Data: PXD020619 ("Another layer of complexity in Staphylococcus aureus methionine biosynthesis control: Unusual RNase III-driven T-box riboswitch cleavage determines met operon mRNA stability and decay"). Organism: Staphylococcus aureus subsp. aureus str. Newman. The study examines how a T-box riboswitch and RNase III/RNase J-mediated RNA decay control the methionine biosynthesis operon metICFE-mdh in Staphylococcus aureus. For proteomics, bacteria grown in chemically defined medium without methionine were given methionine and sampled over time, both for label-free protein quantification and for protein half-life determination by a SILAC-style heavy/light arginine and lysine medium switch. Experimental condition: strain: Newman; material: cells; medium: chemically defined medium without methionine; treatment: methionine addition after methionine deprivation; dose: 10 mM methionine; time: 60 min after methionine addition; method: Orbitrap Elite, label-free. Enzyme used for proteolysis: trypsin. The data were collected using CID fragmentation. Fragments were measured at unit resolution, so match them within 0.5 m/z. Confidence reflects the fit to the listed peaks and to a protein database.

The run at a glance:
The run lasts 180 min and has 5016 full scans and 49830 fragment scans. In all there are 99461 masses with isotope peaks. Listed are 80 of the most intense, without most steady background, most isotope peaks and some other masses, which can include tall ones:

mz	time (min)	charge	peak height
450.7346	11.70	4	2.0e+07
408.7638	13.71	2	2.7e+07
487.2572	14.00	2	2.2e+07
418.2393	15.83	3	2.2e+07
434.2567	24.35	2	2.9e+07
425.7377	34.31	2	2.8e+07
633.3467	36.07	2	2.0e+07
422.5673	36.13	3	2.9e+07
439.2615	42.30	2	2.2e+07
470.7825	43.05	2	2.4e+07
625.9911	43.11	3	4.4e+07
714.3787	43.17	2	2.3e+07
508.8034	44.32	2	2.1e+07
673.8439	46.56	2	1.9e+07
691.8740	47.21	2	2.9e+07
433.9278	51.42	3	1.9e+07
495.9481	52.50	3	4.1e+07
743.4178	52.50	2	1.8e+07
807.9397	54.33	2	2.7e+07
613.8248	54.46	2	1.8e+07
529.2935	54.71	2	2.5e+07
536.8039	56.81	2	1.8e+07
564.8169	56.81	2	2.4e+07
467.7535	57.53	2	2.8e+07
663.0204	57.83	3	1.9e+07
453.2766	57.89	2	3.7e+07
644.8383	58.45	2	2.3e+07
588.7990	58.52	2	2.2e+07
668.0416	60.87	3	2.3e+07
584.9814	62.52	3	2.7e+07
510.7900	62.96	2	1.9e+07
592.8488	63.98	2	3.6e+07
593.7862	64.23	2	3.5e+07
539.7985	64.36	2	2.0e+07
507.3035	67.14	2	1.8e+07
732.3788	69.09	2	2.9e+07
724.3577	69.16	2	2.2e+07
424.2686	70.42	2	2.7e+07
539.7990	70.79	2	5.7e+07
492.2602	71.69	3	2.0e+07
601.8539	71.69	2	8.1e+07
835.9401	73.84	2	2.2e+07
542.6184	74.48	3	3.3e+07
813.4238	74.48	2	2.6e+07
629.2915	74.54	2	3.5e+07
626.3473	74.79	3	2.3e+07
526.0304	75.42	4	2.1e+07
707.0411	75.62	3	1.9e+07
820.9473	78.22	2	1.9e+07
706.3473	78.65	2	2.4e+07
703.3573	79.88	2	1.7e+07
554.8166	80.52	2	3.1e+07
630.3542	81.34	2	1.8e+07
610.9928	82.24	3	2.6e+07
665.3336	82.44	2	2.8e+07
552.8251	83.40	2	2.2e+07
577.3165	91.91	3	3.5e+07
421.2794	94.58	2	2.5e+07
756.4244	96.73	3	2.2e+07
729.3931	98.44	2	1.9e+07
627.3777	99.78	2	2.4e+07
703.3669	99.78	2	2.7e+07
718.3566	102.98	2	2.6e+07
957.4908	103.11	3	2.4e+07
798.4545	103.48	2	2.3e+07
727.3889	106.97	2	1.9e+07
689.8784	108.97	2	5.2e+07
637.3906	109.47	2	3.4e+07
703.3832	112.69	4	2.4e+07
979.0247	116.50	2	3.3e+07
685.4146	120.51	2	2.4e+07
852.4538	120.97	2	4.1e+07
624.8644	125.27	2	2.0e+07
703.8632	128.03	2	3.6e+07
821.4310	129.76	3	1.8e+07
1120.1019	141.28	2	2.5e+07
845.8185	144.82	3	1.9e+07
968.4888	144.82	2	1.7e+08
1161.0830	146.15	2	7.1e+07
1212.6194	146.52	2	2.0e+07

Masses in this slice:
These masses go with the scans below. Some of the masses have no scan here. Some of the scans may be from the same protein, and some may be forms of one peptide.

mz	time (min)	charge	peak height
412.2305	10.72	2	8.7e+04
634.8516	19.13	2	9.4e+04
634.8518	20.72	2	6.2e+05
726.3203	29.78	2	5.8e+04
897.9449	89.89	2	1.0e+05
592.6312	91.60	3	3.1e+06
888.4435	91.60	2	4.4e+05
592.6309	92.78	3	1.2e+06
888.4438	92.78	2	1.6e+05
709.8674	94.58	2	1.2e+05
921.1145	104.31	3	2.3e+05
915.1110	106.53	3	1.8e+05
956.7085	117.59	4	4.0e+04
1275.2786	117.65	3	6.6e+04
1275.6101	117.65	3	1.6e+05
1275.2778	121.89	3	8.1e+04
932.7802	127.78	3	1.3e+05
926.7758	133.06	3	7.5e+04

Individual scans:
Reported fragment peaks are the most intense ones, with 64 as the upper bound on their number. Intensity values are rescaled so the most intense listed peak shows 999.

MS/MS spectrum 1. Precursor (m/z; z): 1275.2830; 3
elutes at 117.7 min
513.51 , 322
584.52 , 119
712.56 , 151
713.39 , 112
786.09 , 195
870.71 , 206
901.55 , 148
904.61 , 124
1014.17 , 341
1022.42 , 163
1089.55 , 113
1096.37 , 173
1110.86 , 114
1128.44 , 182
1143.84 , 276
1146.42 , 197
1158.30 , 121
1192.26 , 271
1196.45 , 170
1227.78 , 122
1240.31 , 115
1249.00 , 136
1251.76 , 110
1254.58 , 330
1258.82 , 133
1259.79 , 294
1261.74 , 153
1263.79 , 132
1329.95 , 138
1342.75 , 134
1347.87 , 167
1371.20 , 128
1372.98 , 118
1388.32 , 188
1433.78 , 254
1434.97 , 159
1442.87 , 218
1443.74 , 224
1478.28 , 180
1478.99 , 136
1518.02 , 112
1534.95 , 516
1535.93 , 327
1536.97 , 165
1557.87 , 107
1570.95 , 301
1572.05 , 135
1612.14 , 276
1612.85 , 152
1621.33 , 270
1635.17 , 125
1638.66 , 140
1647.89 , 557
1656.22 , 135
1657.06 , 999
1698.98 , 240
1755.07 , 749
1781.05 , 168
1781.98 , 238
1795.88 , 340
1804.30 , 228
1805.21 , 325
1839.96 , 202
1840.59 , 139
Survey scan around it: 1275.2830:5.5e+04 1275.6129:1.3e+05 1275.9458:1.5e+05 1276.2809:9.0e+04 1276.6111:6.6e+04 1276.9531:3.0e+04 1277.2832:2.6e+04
Peak assignments: 513.51 -> y(5); 584.52 -> y(6); 712.56 -> y(8); 786.09 -> b(14)++; 870.71 -> y(10); 901.55 -> b(8); 1096.37 -> b(20)++; 1143.84 -> b(10); 1196.45 -> b(22)++; 1258.82 -> b(11); 1433.78 -> y(17); 1434.97 -> y(17) iso1; 1442.87 -> b(13); 1443.74 -> b(13) iso1; 1534.95 -> y(18); 1535.93 -> y(18) iso1; 1570.95 -> b(14); 1572.05 -> b(14) iso1; 1612.14 -> b(33)-H2O++; 1698.98 -> b(16); 1781.05 -> y(20); 1804.30 -> b(37)++
Plausible peptides:
1) AAEESREQIEDAIQGADMVFVTSGM(ox)GGGTGTGAAPVVAK (prob. 90%)
Source protein: Cell division protein FtsZ (ftsZ, P0A031)

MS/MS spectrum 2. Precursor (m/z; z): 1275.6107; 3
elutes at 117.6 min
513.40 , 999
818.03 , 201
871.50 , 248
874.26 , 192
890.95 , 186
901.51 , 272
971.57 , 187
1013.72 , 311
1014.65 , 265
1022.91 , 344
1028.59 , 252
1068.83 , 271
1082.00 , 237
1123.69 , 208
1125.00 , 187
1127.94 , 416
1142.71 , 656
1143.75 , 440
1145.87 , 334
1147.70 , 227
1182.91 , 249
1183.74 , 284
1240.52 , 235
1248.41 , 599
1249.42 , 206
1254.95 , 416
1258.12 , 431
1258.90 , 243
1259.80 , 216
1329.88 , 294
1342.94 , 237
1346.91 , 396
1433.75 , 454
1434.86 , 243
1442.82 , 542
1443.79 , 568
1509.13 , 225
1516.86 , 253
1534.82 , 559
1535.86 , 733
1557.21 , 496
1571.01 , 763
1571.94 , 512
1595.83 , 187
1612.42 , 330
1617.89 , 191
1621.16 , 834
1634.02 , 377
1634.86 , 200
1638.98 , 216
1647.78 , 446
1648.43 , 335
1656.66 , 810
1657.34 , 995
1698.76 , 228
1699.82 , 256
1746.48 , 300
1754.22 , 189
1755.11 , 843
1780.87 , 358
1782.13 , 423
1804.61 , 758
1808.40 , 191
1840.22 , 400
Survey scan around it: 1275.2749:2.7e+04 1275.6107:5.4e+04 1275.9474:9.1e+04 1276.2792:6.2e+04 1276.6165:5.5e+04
Peak assignments: 513.40 -> y(5); 890.95 -> y(20)++; 901.51 -> b(8); 971.57 -> y(11); 1022.91 -> b(19)++; 1028.59 -> y(12); 1127.94 -> y(25)++; 1142.71 -> y(14); 1143.75 -> y(14) iso1; 1240.52 -> b(23)++ or b(11)-H2O; 1329.88 -> b(12) or y(16)-NH3; 1346.91 -> y(16); 1433.75 -> y(17); 1434.86 -> y(17) iso1; 1442.82 -> b(13); 1443.79 -> b(13) iso1; 1516.86 -> y(18)-H2O; 1534.82 -> y(18); 1557.21 -> b(31)++; 1621.16 -> b(33)++; 1634.02 -> y(19); 1634.86 -> y(19) iso1; 1656.66 -> b(34)++; 1755.11 -> b(36)++; 1780.87 -> y(20); 1804.61 -> b(37)++; 1840.22 -> b(38)++
Plausible peptides:
1) AAEESREQIEDAIQ(deam)GADMVFVTSGM(ox)GGGTGTGAAPVVAK (prob. 45%)
2) AAEESREQIEDAIQGADMVFVTSGM(ox)GGGTGTGAAPVVAK selected as M+1 (prob. 20%)
3) AAEESR(cit)EQIEDAIQGADMVFVTSGM(ox)GGGTGTGAAPVVAK (prob. 10%)
Source protein: Cell division protein FtsZ (ftsZ, P0A031), if the peptide is right

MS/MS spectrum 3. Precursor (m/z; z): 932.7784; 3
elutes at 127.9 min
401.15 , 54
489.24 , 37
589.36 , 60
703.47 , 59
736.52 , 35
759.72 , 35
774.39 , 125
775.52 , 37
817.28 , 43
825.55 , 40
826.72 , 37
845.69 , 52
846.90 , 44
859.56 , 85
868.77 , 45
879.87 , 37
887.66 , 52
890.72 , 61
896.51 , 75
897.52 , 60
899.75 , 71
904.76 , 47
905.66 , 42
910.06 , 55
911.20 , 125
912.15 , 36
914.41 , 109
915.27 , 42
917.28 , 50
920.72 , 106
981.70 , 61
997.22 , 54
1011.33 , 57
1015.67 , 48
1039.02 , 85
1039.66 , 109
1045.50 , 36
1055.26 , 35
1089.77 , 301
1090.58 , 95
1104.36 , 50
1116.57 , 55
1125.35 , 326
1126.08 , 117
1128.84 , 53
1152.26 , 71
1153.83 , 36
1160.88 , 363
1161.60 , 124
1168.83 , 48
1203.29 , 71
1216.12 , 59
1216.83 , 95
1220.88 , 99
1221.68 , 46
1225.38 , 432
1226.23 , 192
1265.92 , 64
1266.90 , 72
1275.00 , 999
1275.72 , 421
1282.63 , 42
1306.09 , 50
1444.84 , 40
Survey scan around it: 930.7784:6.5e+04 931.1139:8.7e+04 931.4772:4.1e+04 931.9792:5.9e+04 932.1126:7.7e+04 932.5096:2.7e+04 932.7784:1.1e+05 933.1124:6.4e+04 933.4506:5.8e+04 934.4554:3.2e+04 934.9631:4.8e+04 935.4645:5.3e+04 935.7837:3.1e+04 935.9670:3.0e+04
Peak assignments: 489.24 -> y(4); 703.47 -> y(6); 774.39 -> y(7); 775.52 -> y(7) iso1; 859.56 -> y(15)++; 887.66 -> y(8); 981.70 -> y(17)++; 1015.67 -> y(9); 1039.02 -> y(18)++; 1089.77 -> y(19)++; 1125.35 -> y(20)++; 1153.83 -> b(21)++; 1160.88 -> y(21)++; 1203.29 -> b(22)++; 1225.38 -> y(22)++; 1275.00 -> y(23)++
Plausible peptides:
1) VM(ox)VEAATDEDAERFAQQIADVVQDK selected as M+2 (prob. 50%)
2) VM(ox)VEAATDEDAERFAQ(deam)QIADVVQDK selected as M+1 (prob. 45%)
Source protein: Phosphoglucosamine mutase (glmM, A6QJ02)

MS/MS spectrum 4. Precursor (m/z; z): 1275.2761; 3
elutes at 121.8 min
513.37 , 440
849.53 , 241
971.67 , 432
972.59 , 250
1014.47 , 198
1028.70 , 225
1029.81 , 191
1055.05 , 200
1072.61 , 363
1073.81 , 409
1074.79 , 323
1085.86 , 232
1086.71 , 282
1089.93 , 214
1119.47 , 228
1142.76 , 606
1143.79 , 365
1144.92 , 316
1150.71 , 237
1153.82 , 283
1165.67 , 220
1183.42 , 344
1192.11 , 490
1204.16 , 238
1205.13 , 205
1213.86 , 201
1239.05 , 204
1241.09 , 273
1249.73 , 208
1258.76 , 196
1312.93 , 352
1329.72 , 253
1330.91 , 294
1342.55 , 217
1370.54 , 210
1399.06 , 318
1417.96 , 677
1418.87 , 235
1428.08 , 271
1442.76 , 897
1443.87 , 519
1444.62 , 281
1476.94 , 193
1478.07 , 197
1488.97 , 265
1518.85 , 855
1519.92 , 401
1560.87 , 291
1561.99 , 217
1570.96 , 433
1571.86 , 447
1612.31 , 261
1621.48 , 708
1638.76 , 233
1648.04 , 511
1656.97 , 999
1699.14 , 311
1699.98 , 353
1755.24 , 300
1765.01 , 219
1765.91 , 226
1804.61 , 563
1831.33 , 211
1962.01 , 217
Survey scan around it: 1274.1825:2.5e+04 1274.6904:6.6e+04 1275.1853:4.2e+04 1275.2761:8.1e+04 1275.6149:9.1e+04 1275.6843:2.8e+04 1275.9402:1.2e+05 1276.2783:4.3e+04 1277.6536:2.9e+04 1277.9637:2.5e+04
Same precursor as scan 1, but 4 min later. A modification may sit on another residue here, which would move the fragments between the two sites. Recurring here: scan 1's b(11), b(13), b(14), b(16) and y(5).
Peak assignments: 513.37 -> y(5); 971.67 -> y(11); 972.59 -> y(11) iso1; 1014.47 -> b(9); 1028.70 -> y(12); 1085.86 -> y(13); 1142.76 -> y(14); 1143.79 -> y(14) iso1; 1153.82 -> b(21)++; 1204.16 -> b(22)++; 1258.76 -> b(11); 1329.72 -> b(12); 1330.91 -> y(16); 1370.54 -> b(26)++; 1399.06 -> b(27)++; 1417.96 -> y(17); 1418.87 -> y(17) iso1; 1442.76 -> b(13); 1443.87 -> b(13) iso1; 1478.07 -> b(29)++; 1518.85 -> y(18); 1519.92 -> y(18) iso1; 1570.96 -> b(14); 1571.86 -> b(14) iso1; 1699.14 -> b(16); 1699.98 -> b(16) iso1; 1765.01 -> y(20); 1765.91 -> y(20) iso1
Plausible peptides:
1) AAEESREQIEDAIQGADM(ox)VFVTSGMGGGTGTGAAPVVAK (prob. 90%)
Source protein: Cell division protein FtsZ (ftsZ, P0A031)

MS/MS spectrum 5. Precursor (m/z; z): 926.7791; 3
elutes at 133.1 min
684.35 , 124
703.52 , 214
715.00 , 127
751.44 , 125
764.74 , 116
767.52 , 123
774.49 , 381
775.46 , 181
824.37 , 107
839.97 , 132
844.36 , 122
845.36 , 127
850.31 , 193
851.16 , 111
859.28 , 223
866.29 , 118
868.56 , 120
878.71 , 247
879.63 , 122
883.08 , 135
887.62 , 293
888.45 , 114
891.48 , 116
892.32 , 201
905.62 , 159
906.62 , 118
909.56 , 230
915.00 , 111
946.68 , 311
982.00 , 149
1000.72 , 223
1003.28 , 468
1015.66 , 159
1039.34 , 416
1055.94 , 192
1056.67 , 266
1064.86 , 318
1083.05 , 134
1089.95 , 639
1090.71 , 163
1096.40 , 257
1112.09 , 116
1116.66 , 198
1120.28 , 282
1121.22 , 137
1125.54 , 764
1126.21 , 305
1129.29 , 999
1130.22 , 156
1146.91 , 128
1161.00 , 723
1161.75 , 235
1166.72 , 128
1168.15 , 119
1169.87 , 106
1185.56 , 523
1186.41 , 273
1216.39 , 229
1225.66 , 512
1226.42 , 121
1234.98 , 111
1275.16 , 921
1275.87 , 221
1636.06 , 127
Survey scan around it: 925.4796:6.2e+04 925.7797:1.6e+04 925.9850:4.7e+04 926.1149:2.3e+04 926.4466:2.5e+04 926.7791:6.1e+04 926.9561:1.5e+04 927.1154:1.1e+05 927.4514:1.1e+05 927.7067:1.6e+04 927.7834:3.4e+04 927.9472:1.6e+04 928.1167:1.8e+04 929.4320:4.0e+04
Peak assignments: 684.35 -> b(7)-H2O; 703.52 -> y(6); 774.49 -> y(7); 775.46 -> y(7) iso1; 824.37 -> y(14)++; 887.62 -> y(8); 888.45 -> y(8) iso1; 946.68 -> b(17)++ or b(9); 1003.28 -> b(18)++; 1015.66 -> y(9); 1039.34 -> y(18)++; 1089.95 -> y(19)++; 1096.40 -> b(20)++; 1125.54 -> y(20)++; 1161.00 -> y(21)++
Plausible peptides:
1) VMVEAATDEDAERFAQQIADVVQDK (prob. 99%)
Source protein: Phosphoglucosamine mutase (glmM, A6QJ02)

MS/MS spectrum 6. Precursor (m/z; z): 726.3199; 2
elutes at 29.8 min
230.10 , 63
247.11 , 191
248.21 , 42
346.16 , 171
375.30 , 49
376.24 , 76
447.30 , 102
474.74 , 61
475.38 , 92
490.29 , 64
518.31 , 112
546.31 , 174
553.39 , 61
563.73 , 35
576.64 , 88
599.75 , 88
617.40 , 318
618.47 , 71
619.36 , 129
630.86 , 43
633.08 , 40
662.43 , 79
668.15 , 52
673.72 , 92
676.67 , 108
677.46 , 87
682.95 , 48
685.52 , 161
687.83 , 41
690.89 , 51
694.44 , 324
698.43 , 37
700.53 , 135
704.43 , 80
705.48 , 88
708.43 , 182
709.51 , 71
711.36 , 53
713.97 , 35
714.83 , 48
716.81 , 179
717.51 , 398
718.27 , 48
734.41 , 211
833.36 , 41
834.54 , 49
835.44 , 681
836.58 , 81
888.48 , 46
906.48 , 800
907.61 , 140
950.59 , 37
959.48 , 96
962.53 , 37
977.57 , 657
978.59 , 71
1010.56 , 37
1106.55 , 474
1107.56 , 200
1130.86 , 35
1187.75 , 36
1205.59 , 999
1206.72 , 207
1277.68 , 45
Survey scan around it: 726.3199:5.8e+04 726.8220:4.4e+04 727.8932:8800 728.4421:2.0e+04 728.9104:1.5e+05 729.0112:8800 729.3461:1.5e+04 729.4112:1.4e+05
Peak assignments: 247.11 -> b(2); 346.16 -> b(3); 375.30 -> y(3); 447.30 -> a(4); 475.38 -> b(4); 490.29 -> y(4); 518.31 -> a(5); 546.31 -> b(5); 617.40 -> b(6); 618.47 -> b(6) iso1; 619.36 -> y(5); 700.53 -> b(7)-H2O; 717.51 -> p-H2O++; 734.41 -> y(6); 833.36 -> b(8); 835.44 -> y(7); 836.58 -> y(7) iso1; 888.48 -> y(8)-H2O; 906.48 -> y(8); 907.61 -> y(8) iso1; 959.48 -> y(9)-H2O; 962.53 -> b(9); 977.57 -> y(9); 978.59 -> y(9) iso1; 1106.55 -> y(10); 1107.56 -> y(10) iso1; 1187.75 -> y(11)-H2O; 1205.59 -> y(11); 1206.72 -> y(11) iso1; 1277.68 -> b(12)
Plausible peptides:
1) VM(ox)VEAATDEDAER (prob. 99%)
Source protein: Phosphoglucosamine mutase (glmM, A6QJ02)

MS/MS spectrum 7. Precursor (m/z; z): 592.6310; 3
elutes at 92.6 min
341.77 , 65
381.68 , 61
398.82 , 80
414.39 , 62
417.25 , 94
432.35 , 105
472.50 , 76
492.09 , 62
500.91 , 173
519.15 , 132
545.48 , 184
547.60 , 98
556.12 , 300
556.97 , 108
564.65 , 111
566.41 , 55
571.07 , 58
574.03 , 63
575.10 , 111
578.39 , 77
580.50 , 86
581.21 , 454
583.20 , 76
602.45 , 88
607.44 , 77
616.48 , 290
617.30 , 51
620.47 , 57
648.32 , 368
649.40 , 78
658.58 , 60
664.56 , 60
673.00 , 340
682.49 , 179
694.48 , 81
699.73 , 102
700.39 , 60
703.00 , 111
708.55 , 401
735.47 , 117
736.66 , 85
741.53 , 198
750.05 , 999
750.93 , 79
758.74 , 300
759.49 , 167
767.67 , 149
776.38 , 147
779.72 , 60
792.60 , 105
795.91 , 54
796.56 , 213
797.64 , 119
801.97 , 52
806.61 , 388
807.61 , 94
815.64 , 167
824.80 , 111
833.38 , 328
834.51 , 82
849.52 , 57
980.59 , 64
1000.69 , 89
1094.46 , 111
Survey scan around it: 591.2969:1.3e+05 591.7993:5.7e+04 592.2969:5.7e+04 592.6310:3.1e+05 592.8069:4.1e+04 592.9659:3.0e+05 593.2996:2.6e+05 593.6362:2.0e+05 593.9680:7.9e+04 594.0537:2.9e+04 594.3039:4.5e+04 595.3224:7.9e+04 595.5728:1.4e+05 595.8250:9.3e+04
Peak assignments: 341.77 -> y(6)++; 398.82 -> y(7)++; 417.25 -> b(7)++; 432.35 -> y(4); 472.50 -> y(8)++; 500.91 -> y(9)++; 519.15 -> b(4); 545.48 -> y(5); 607.44 -> b(10)-H2O++; 616.48 -> b(10)++; 648.32 -> b(5); 649.40 -> b(5) iso1; 673.00 -> b(11)++; 682.49 -> y(6); 703.00 -> y(12)++; 708.55 -> b(12)++; 758.74 -> y(13)++ or b(13)++; 776.38 -> b(6); 796.56 -> y(7); 797.64 -> y(7) iso1; 815.64 -> b(14)++; 833.38 -> b(7); 834.51 -> b(7) iso1; 980.59 -> b(8); 1000.69 -> y(9); 1094.46 -> b(9)
Plausible peptides:
1) M(ox)LE(-h2o)FEQGFNHLATLK (prob. 60%)
2) M(ox)LEFE(-h2o)QGFNHLATLK (prob. 25%)
Source protein: Cell division protein FtsZ (ftsZ, P0A031), if the peptide is right

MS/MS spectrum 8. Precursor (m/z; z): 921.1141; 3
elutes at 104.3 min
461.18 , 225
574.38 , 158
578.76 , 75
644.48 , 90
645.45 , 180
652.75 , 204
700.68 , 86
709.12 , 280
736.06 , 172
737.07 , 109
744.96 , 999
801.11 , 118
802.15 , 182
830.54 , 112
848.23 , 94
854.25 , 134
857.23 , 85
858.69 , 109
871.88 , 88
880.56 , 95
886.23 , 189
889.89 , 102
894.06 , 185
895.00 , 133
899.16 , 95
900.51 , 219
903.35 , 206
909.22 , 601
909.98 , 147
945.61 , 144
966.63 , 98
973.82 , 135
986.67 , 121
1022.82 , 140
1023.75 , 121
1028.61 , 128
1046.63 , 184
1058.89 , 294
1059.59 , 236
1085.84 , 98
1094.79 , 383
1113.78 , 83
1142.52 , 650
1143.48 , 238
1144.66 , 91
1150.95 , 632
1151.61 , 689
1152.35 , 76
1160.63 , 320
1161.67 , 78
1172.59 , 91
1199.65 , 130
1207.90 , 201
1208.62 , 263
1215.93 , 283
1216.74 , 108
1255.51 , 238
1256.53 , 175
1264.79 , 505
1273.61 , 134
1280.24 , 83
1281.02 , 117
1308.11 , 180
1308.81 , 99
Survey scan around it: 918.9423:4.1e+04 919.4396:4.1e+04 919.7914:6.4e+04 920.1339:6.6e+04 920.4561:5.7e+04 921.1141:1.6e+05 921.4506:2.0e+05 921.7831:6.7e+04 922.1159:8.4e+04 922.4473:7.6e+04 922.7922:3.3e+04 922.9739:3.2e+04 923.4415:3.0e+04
Peak assignments: 461.18 -> y(4); 574.38 -> y(5); 645.45 -> y(6); 736.06 -> b(13)-H2O++; 744.96 -> b(13)++; 830.54 -> y(8); 858.69 -> b(15)++ or y(16)-H2O++; 909.22 -> b(16)++; 945.61 -> y(9); 966.63 -> b(17)++; 1028.61 -> b(9) or y(10)-H2O; 1046.63 -> y(10); 1094.79 -> b(20)++; 1150.95 -> b(21)++; 1160.63 -> y(11); 1161.67 -> y(11) iso1; 1264.79 -> b(23)++; 1273.61 -> y(12); 1308.11 -> b(24)++ or y(24)++
Plausible peptides:
1) M(ox)IDHGMNNVEFIAINTDGQALNLSK (prob. 50%)
2) MIDHGM(ox)NNVEFIAINTDGQALNLSK (prob. 45%)
Source protein: Cell division protein FtsZ (ftsZ, P0A031)

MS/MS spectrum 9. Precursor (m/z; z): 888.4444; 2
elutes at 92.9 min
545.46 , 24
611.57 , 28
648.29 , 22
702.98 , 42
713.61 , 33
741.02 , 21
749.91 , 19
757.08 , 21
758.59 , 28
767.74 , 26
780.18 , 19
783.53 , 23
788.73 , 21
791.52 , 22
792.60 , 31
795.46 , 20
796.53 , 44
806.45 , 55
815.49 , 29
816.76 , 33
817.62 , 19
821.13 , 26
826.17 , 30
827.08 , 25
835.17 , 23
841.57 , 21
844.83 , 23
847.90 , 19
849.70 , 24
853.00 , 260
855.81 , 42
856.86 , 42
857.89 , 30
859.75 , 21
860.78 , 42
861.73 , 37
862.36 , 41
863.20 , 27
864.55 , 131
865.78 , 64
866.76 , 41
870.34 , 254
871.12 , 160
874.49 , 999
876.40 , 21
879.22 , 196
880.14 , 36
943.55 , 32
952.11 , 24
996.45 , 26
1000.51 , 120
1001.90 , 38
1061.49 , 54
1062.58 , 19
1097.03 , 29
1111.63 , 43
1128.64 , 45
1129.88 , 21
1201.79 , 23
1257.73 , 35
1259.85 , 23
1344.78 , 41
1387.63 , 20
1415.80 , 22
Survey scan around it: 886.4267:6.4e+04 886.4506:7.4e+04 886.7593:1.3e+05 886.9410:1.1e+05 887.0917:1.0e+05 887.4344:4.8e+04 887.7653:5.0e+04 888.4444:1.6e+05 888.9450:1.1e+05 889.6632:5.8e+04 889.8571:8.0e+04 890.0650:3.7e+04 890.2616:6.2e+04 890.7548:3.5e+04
Peak assignments: 545.46 -> y(5); 648.29 -> b(5); 796.53 -> y(7); 879.22 -> p-H2O++; 943.55 -> y(8); 1000.51 -> y(9); 1111.63 -> y(10)-NH3; 1128.64 -> y(10); 1257.73 -> y(11); 1344.78 -> b(11); 1415.80 -> b(12)
Plausible peptides:
1) M(ox)LE(-h2o)FEQGFNHLATLK (prob. 85%)
Source protein: Cell division protein FtsZ (ftsZ, P0A031)

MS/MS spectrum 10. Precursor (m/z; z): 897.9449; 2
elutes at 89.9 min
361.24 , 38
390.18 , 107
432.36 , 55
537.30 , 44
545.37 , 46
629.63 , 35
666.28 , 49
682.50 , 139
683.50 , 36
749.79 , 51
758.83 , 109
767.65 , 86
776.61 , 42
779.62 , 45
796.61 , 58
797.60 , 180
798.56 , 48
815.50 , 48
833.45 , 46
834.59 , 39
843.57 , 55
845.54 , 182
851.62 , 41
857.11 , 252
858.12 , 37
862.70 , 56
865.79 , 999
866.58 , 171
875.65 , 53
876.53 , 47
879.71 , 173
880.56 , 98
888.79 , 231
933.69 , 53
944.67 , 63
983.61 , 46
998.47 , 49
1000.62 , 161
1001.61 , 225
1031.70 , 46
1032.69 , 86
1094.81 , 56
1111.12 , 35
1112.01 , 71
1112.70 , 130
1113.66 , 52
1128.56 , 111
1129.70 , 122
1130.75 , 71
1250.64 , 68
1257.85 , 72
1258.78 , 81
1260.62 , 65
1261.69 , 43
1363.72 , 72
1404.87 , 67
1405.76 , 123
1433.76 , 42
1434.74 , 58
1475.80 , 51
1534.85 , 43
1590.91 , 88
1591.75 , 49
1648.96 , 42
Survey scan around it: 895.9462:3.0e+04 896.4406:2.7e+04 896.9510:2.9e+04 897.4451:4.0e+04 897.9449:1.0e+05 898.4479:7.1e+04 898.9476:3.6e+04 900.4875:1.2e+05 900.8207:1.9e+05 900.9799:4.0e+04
Compared with scan 9, this peptide measures about 19.00 Da heavier. Shared peaks include that scan's y(5). Moved by the same mass: that scan's b(11) to 1363.72, b(12) to 1434.74.
Peak assignments: 361.24 -> y(3); 390.18 -> b(3); 432.36 -> y(4); 537.30 -> b(4); 545.37 -> y(5); 666.28 -> b(5); 682.50 -> y(6); 683.50 -> y(6) iso1; 779.62 -> y(7)-H2O; 797.60 -> y(7); 798.56 -> y(7) iso1; 833.45 -> b(7)-H2O; 888.79 -> p-H2O++; 944.67 -> y(8); 983.61 -> y(9)-H2O; 998.47 -> b(8); 1001.61 -> y(9); 1112.70 -> y(10)-NH3; 1129.70 -> y(10); 1130.75 -> y(10) iso1; 1250.64 -> b(10); 1258.78 -> y(11); 1363.72 -> b(11); 1405.76 -> y(12); 1434.74 -> b(12); 1534.85 -> y(13); 1648.96 -> b(14)
Plausible peptides:
1) M(ox)LEFEQGFN(deam)HLATLK (prob. 98%)
Source protein: Cell division protein FtsZ (ftsZ, P0A031)

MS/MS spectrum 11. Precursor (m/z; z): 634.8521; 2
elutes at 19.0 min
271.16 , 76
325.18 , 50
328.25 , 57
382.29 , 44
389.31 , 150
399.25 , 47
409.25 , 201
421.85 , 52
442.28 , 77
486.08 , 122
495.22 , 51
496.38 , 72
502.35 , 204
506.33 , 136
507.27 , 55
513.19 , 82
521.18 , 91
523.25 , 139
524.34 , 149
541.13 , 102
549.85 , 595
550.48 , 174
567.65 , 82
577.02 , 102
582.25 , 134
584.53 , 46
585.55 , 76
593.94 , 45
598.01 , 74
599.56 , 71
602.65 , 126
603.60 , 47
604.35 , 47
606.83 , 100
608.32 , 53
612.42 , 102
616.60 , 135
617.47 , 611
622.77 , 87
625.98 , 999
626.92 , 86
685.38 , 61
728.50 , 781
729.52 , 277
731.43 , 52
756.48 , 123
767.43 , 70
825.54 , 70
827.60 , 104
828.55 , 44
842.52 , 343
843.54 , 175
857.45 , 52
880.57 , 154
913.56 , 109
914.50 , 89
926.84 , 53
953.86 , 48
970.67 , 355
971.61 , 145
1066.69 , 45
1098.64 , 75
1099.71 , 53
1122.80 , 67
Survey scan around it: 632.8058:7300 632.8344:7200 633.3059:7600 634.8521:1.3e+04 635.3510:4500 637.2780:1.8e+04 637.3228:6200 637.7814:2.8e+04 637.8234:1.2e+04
Peak assignments: 271.16 -> a(4); 328.25 -> a(5); 389.31 -> y(3); 399.25 -> a(6); 409.25 -> b(6)-H2O; 421.85 -> y(7)++; 486.08 -> y(9)++; 502.35 -> y(4); 523.25 -> b(7)-H2O; 524.34 -> b(7)-NH3; 549.85 -> y(11)++; 625.98 -> p-H2O++; 728.50 -> y(6); 729.52 -> y(6) iso1; 767.43 -> b(9); 825.54 -> y(7)-NH3; 842.52 -> y(7); 843.54 -> y(7) iso1; 880.57 -> b(10); 913.56 -> y(8); 970.67 -> y(9); 971.61 -> y(9) iso1; 1098.64 -> y(11); 1099.71 -> y(11) iso1
Plausible peptides:
1) GLGAGANPEIGK(cam)K (prob. 70%)
Source protein: Cell division protein FtsZ (ftsZ, P0A031), if the peptide is right

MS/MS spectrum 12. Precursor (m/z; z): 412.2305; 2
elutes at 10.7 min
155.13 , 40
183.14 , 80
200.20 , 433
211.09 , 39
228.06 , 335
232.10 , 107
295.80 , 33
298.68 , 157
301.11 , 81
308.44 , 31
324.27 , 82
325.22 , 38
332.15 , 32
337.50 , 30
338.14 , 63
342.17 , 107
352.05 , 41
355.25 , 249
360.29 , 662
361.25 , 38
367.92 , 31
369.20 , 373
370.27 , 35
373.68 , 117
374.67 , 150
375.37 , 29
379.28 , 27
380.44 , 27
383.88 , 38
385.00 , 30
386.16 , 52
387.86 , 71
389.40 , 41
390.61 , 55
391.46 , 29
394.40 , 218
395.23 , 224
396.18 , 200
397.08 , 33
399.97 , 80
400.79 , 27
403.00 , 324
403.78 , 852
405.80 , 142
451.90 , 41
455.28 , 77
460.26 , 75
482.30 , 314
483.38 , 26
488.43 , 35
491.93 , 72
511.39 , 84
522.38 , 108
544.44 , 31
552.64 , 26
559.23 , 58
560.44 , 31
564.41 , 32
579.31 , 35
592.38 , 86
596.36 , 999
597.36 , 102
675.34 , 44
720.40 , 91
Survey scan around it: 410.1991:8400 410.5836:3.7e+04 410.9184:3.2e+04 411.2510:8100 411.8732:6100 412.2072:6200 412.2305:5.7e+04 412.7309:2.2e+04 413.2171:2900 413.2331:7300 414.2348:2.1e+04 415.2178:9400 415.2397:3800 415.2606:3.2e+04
Peak assignments: 200.20 -> a(2); 211.09 -> b(2)-NH3; 228.06 -> b(2); 232.10 -> y(2); 298.68 -> y(5)++; 324.27 -> b(3)-H2O; 342.17 -> b(3); 355.25 -> y(6)++; 369.20 -> y(3); 370.27 -> y(3) iso1; 374.67 -> b(6)++; 403.00 -> p-H2O++; 455.28 -> b(4); 482.30 -> y(4); 483.38 -> y(4) iso1; 579.31 -> y(5)-NH3; 592.38 -> b(5); 596.36 -> y(5); 597.36 -> y(5) iso1; 720.40 -> a(6)
Plausible peptides:
1) NLNIHRG (prob. 99%)
Source protein: Isopentenyl-diphosphate delta-isomerase (fni, A6QJI7)

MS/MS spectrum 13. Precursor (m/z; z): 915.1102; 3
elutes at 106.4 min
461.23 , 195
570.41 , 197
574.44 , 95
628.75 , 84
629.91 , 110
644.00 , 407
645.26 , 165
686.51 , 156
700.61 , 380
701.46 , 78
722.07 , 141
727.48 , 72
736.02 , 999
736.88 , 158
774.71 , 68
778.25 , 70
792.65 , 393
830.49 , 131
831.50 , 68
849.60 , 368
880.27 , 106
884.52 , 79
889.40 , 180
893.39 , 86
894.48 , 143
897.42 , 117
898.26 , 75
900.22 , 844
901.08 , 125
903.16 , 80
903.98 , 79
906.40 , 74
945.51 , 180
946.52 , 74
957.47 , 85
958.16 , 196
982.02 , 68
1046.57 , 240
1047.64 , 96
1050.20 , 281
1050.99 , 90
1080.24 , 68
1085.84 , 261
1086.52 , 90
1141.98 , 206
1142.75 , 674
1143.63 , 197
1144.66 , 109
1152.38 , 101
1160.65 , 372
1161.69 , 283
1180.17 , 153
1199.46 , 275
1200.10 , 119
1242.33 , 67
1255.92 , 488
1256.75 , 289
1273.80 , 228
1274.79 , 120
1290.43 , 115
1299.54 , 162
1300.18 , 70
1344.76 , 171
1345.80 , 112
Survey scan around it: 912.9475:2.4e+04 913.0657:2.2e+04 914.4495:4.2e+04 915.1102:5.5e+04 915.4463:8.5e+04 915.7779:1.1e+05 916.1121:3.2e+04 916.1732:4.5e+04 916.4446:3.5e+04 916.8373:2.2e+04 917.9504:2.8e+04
Peak assignments: 461.23 -> y(4); 570.41 -> b(10)++; 574.44 -> y(5); 644.00 -> b(11)++; 700.61 -> b(12)++; 736.02 -> b(13)++; 792.65 -> b(14)++; 830.49 -> y(8); 831.50 -> y(8) iso1; 849.60 -> b(15)++; 893.39 -> b(8)-H2O; 900.22 -> b(16)++; 945.51 -> y(9); 946.52 -> y(9) iso1; 957.47 -> b(17)++; 1046.57 -> y(10); 1047.64 -> y(10) iso1; 1050.20 -> b(19)++; 1085.84 -> b(20)++; 1141.98 -> b(21)++; 1160.65 -> y(11); 1161.69 -> y(11) iso1; 1242.33 -> y(23)++; 1255.92 -> b(23)++; 1273.80 -> y(12); 1274.79 -> y(12) iso1; 1344.76 -> y(13); 1345.80 -> y(13) iso1
Plausible peptides:
1) M(ox)ID(-h2o)HGMNNVEFIAINTDGQALNLSK (prob. 50%)
2) M(ox)IDHGMNNVE(-h2o)FIAINTDGQALNLSK (prob. 25%)
3) MIDHGM(ox)NNVE(-h2o)FIAINTDGQALNLSK (prob. 10%)
Source protein: Cell division protein FtsZ (ftsZ, P0A031)

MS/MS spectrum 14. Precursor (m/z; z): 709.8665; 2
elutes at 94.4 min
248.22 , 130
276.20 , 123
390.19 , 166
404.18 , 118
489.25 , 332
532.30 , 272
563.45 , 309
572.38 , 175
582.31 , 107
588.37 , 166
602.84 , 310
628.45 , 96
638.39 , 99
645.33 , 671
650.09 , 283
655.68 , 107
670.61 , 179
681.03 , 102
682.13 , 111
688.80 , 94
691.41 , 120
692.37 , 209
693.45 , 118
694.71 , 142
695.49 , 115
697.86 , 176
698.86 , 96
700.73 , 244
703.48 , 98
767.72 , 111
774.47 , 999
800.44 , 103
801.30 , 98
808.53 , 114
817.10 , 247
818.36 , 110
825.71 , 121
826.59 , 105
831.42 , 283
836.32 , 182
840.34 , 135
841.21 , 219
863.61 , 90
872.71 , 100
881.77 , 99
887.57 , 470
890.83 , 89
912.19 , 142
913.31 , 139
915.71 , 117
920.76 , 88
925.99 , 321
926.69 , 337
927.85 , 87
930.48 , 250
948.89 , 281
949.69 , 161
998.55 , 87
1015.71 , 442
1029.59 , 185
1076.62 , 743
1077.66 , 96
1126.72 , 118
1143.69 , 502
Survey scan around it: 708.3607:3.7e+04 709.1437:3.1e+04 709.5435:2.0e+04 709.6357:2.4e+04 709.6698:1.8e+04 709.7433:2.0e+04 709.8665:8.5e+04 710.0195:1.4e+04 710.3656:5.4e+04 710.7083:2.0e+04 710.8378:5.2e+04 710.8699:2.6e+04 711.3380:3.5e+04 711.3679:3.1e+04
Against scan 5, this peptide measures about 1359.60 Da lighter. Recurring here: scan 5's y(6), y(7), y(8) and y(9).
Peak assignments: 248.22 -> a(2); 276.20 -> b(2); 390.19 -> y(3); 404.18 -> b(3); 489.25 -> y(4); 532.30 -> b(4); 563.45 -> y(10)-H2O++; 572.38 -> y(10)++; 588.37 -> y(5); 628.45 -> b(5)-NH3; 645.33 -> b(5); 703.48 -> y(6); 774.47 -> y(7); 831.42 -> b(7); 887.57 -> y(8); 930.48 -> b(8); 998.55 -> y(9)-NH3; 1015.71 -> y(9); 1029.59 -> b(9); 1143.69 -> y(10)
Plausible peptides:
1) (cam)-FAQQIADVVQDK (prob. 65%)
Source protein: Phosphoglucosamine mutase (glmM, A6QJ02), if the peptide is right

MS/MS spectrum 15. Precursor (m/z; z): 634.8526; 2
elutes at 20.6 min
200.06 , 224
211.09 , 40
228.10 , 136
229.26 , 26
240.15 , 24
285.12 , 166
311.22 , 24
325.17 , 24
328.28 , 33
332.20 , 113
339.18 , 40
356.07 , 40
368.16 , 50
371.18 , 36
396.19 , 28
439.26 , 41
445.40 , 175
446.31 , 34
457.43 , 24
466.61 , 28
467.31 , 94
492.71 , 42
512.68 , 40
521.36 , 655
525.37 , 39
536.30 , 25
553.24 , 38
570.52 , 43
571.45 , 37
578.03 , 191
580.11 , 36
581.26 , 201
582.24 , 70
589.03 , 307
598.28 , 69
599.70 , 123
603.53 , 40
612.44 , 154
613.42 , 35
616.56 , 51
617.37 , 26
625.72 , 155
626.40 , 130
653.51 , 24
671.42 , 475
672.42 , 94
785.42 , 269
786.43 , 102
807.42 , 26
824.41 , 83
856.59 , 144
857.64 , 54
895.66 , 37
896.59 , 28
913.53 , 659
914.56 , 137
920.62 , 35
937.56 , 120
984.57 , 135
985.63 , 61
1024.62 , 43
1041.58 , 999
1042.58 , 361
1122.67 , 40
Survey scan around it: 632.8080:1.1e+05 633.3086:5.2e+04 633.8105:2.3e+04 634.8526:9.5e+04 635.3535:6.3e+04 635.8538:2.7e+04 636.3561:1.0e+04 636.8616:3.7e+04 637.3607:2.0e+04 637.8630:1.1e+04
Peak assignments: 200.06 -> a(2); 228.10 -> b(2); 285.12 -> b(3); 328.28 -> a(4); 332.20 -> y(3); 356.07 -> b(4); 445.40 -> y(4); 446.31 -> y(4) iso1; 457.43 -> y(9)++; 521.36 -> y(11)++; 578.03 -> y(12)++; 581.26 -> b(7)-NH3; 582.24 -> b(7)-NH3 iso1; 598.28 -> b(7); 625.72 -> p-H2O++; 653.51 -> y(6)-H2O; 671.42 -> y(6); 672.42 -> y(6) iso1; 785.42 -> y(7); 786.43 -> y(7) iso1; 807.42 -> b(9)-NH3; 824.41 -> b(9); 856.59 -> y(8); 857.64 -> y(8) iso1; 913.53 -> y(9); 914.56 -> y(9) iso1; 937.56 -> b(10); 984.57 -> y(10); 985.63 -> y(10) iso1; 1024.62 -> y(11)-NH3; 1041.58 -> y(11); 1042.58 -> y(11) iso1; 1122.67 -> b(12)
Plausible peptides:
1) (cam)-GLGAGANPEIGKK (prob. 40%)
Source protein: Cell division protein FtsZ (ftsZ, P0A031), if the peptide is right

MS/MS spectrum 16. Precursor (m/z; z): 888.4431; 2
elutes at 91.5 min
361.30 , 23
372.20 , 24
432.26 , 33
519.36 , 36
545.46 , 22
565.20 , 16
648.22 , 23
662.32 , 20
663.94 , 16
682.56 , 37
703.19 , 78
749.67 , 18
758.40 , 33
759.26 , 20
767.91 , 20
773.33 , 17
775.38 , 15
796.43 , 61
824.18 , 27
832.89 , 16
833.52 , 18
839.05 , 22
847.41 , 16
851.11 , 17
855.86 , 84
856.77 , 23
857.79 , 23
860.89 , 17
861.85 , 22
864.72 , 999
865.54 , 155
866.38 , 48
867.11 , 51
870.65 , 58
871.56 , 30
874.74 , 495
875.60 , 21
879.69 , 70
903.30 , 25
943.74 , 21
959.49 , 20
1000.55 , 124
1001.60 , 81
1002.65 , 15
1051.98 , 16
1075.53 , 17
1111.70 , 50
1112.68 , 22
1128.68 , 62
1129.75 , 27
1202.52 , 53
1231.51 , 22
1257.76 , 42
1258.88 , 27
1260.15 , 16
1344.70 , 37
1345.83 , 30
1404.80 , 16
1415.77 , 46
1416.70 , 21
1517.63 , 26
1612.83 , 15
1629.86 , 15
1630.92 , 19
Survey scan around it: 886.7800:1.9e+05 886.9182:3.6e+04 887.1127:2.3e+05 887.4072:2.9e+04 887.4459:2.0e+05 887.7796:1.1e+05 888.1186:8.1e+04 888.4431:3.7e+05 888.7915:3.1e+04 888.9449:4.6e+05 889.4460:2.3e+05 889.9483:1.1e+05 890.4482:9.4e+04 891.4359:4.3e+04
Same precursor as scan 9. Recurring here: scan 9's b(11), b(12), y(5), y(7), y(8), y(9), y(10) and y(11).
Peak assignments: 361.30 -> y(3); 372.20 -> b(3); 432.26 -> y(4); 519.36 -> b(4); 545.46 -> y(5); 648.22 -> b(5); 682.56 -> y(6); 703.19 -> y(12)++; 758.40 -> b(6)-H2O; 759.26 -> b(6)-H2O iso1; 796.43 -> y(7); 833.52 -> b(7); 879.69 -> p-H2O++; 943.74 -> y(8); 1000.55 -> y(9); 1001.60 -> y(9) iso1; 1111.70 -> y(10)-NH3; 1112.68 -> y(10)-NH3 iso1; 1128.68 -> y(10); 1129.75 -> y(10) iso1; 1231.51 -> b(10); 1257.76 -> y(11); 1258.88 -> y(11) iso1; 1344.70 -> b(11); 1345.83 -> b(11) iso1; 1415.77 -> b(12); 1416.70 -> b(12) iso1; 1612.83 -> b(14)-NH3; 1629.86 -> b(14); 1630.92 -> b(14) iso1
Plausible peptides:
1) M(ox)LE(-h2o)FEQGFNHLATLK (prob. 90%)
Source protein: Cell division protein FtsZ (ftsZ, P0A031)

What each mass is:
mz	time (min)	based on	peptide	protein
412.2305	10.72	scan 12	NLNIHRG	fni
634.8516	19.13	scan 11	GLGAGANPEIGK(cam)K (uncertain)	ftsZ, if the peptide is right
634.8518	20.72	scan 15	(cam)-GLGAGANPEIGKK (only a guess)	ftsZ, if the peptide is right
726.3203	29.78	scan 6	VM(ox)VEAATDEDAER	glmM
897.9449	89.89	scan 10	M(ox)LEFEQGFN(deam)HLATLK	ftsZ
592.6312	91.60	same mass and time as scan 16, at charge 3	M(ox)LE(-h2o)FEQGFNHLATLK	ftsZ
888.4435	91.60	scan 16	M(ox)LE(-h2o)FEQGFNHLATLK	ftsZ
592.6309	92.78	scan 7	M(ox)LE(-h2o)FEQGFNHLATLK (uncertain)	ftsZ, if the peptide is right
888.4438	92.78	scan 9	M(ox)LE(-h2o)FEQGFNHLATLK	ftsZ
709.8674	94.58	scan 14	(cam)-FAQQIADVVQDK (uncertain)	glmM, if the peptide is right
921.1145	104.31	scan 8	M(ox)IDHGMNNVEFIAINTDGQALNLSK (site uncertain)	ftsZ
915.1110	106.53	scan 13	M(ox)ID(-h2o)HGMNNVEFIAINTDGQALNLSK (site uncertain)	ftsZ
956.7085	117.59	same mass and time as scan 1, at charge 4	AAEESREQIEDAIQGADMVFVTSGM(ox)GGGTGTGAAPVVAK	ftsZ
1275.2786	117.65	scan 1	AAEESREQIEDAIQGADMVFVTSGM(ox)GGGTGTGAAPVVAK	ftsZ
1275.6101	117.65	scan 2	AAEESREQIEDAIQ(deam)GADMVFVTSGM(ox)GGGTGTGAAPVVAK (only a guess)	ftsZ, if the peptide is right
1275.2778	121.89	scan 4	AAEESREQIEDAIQGADM(ox)VFVTSGMGGGTGTGAAPVVAK	ftsZ
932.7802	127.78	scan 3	VM(ox)VEAATDEDAERFAQQIADVVQDK selected as M+2 (uncertain)	glmM
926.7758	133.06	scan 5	VMVEAATDEDAERFAQQIADVVQDK	glmM

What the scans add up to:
- Scans 1, 4, 8, 9, 10, 13 and 16: 3 peptides of Cell division protein FtsZ (ftsZ, P0A031). These scans cover residues 1-15, 30-54 and 81-119 of its 390 residues. Scans 2, 7, 11 and 15 may belong here too.
- Scans 3, 5 and 6: 2 peptides of Phosphoglucosamine mutase (glmM, A6QJ02). These scans cover residues 422-446 of its 451 residues. Scan 14 may belong here too.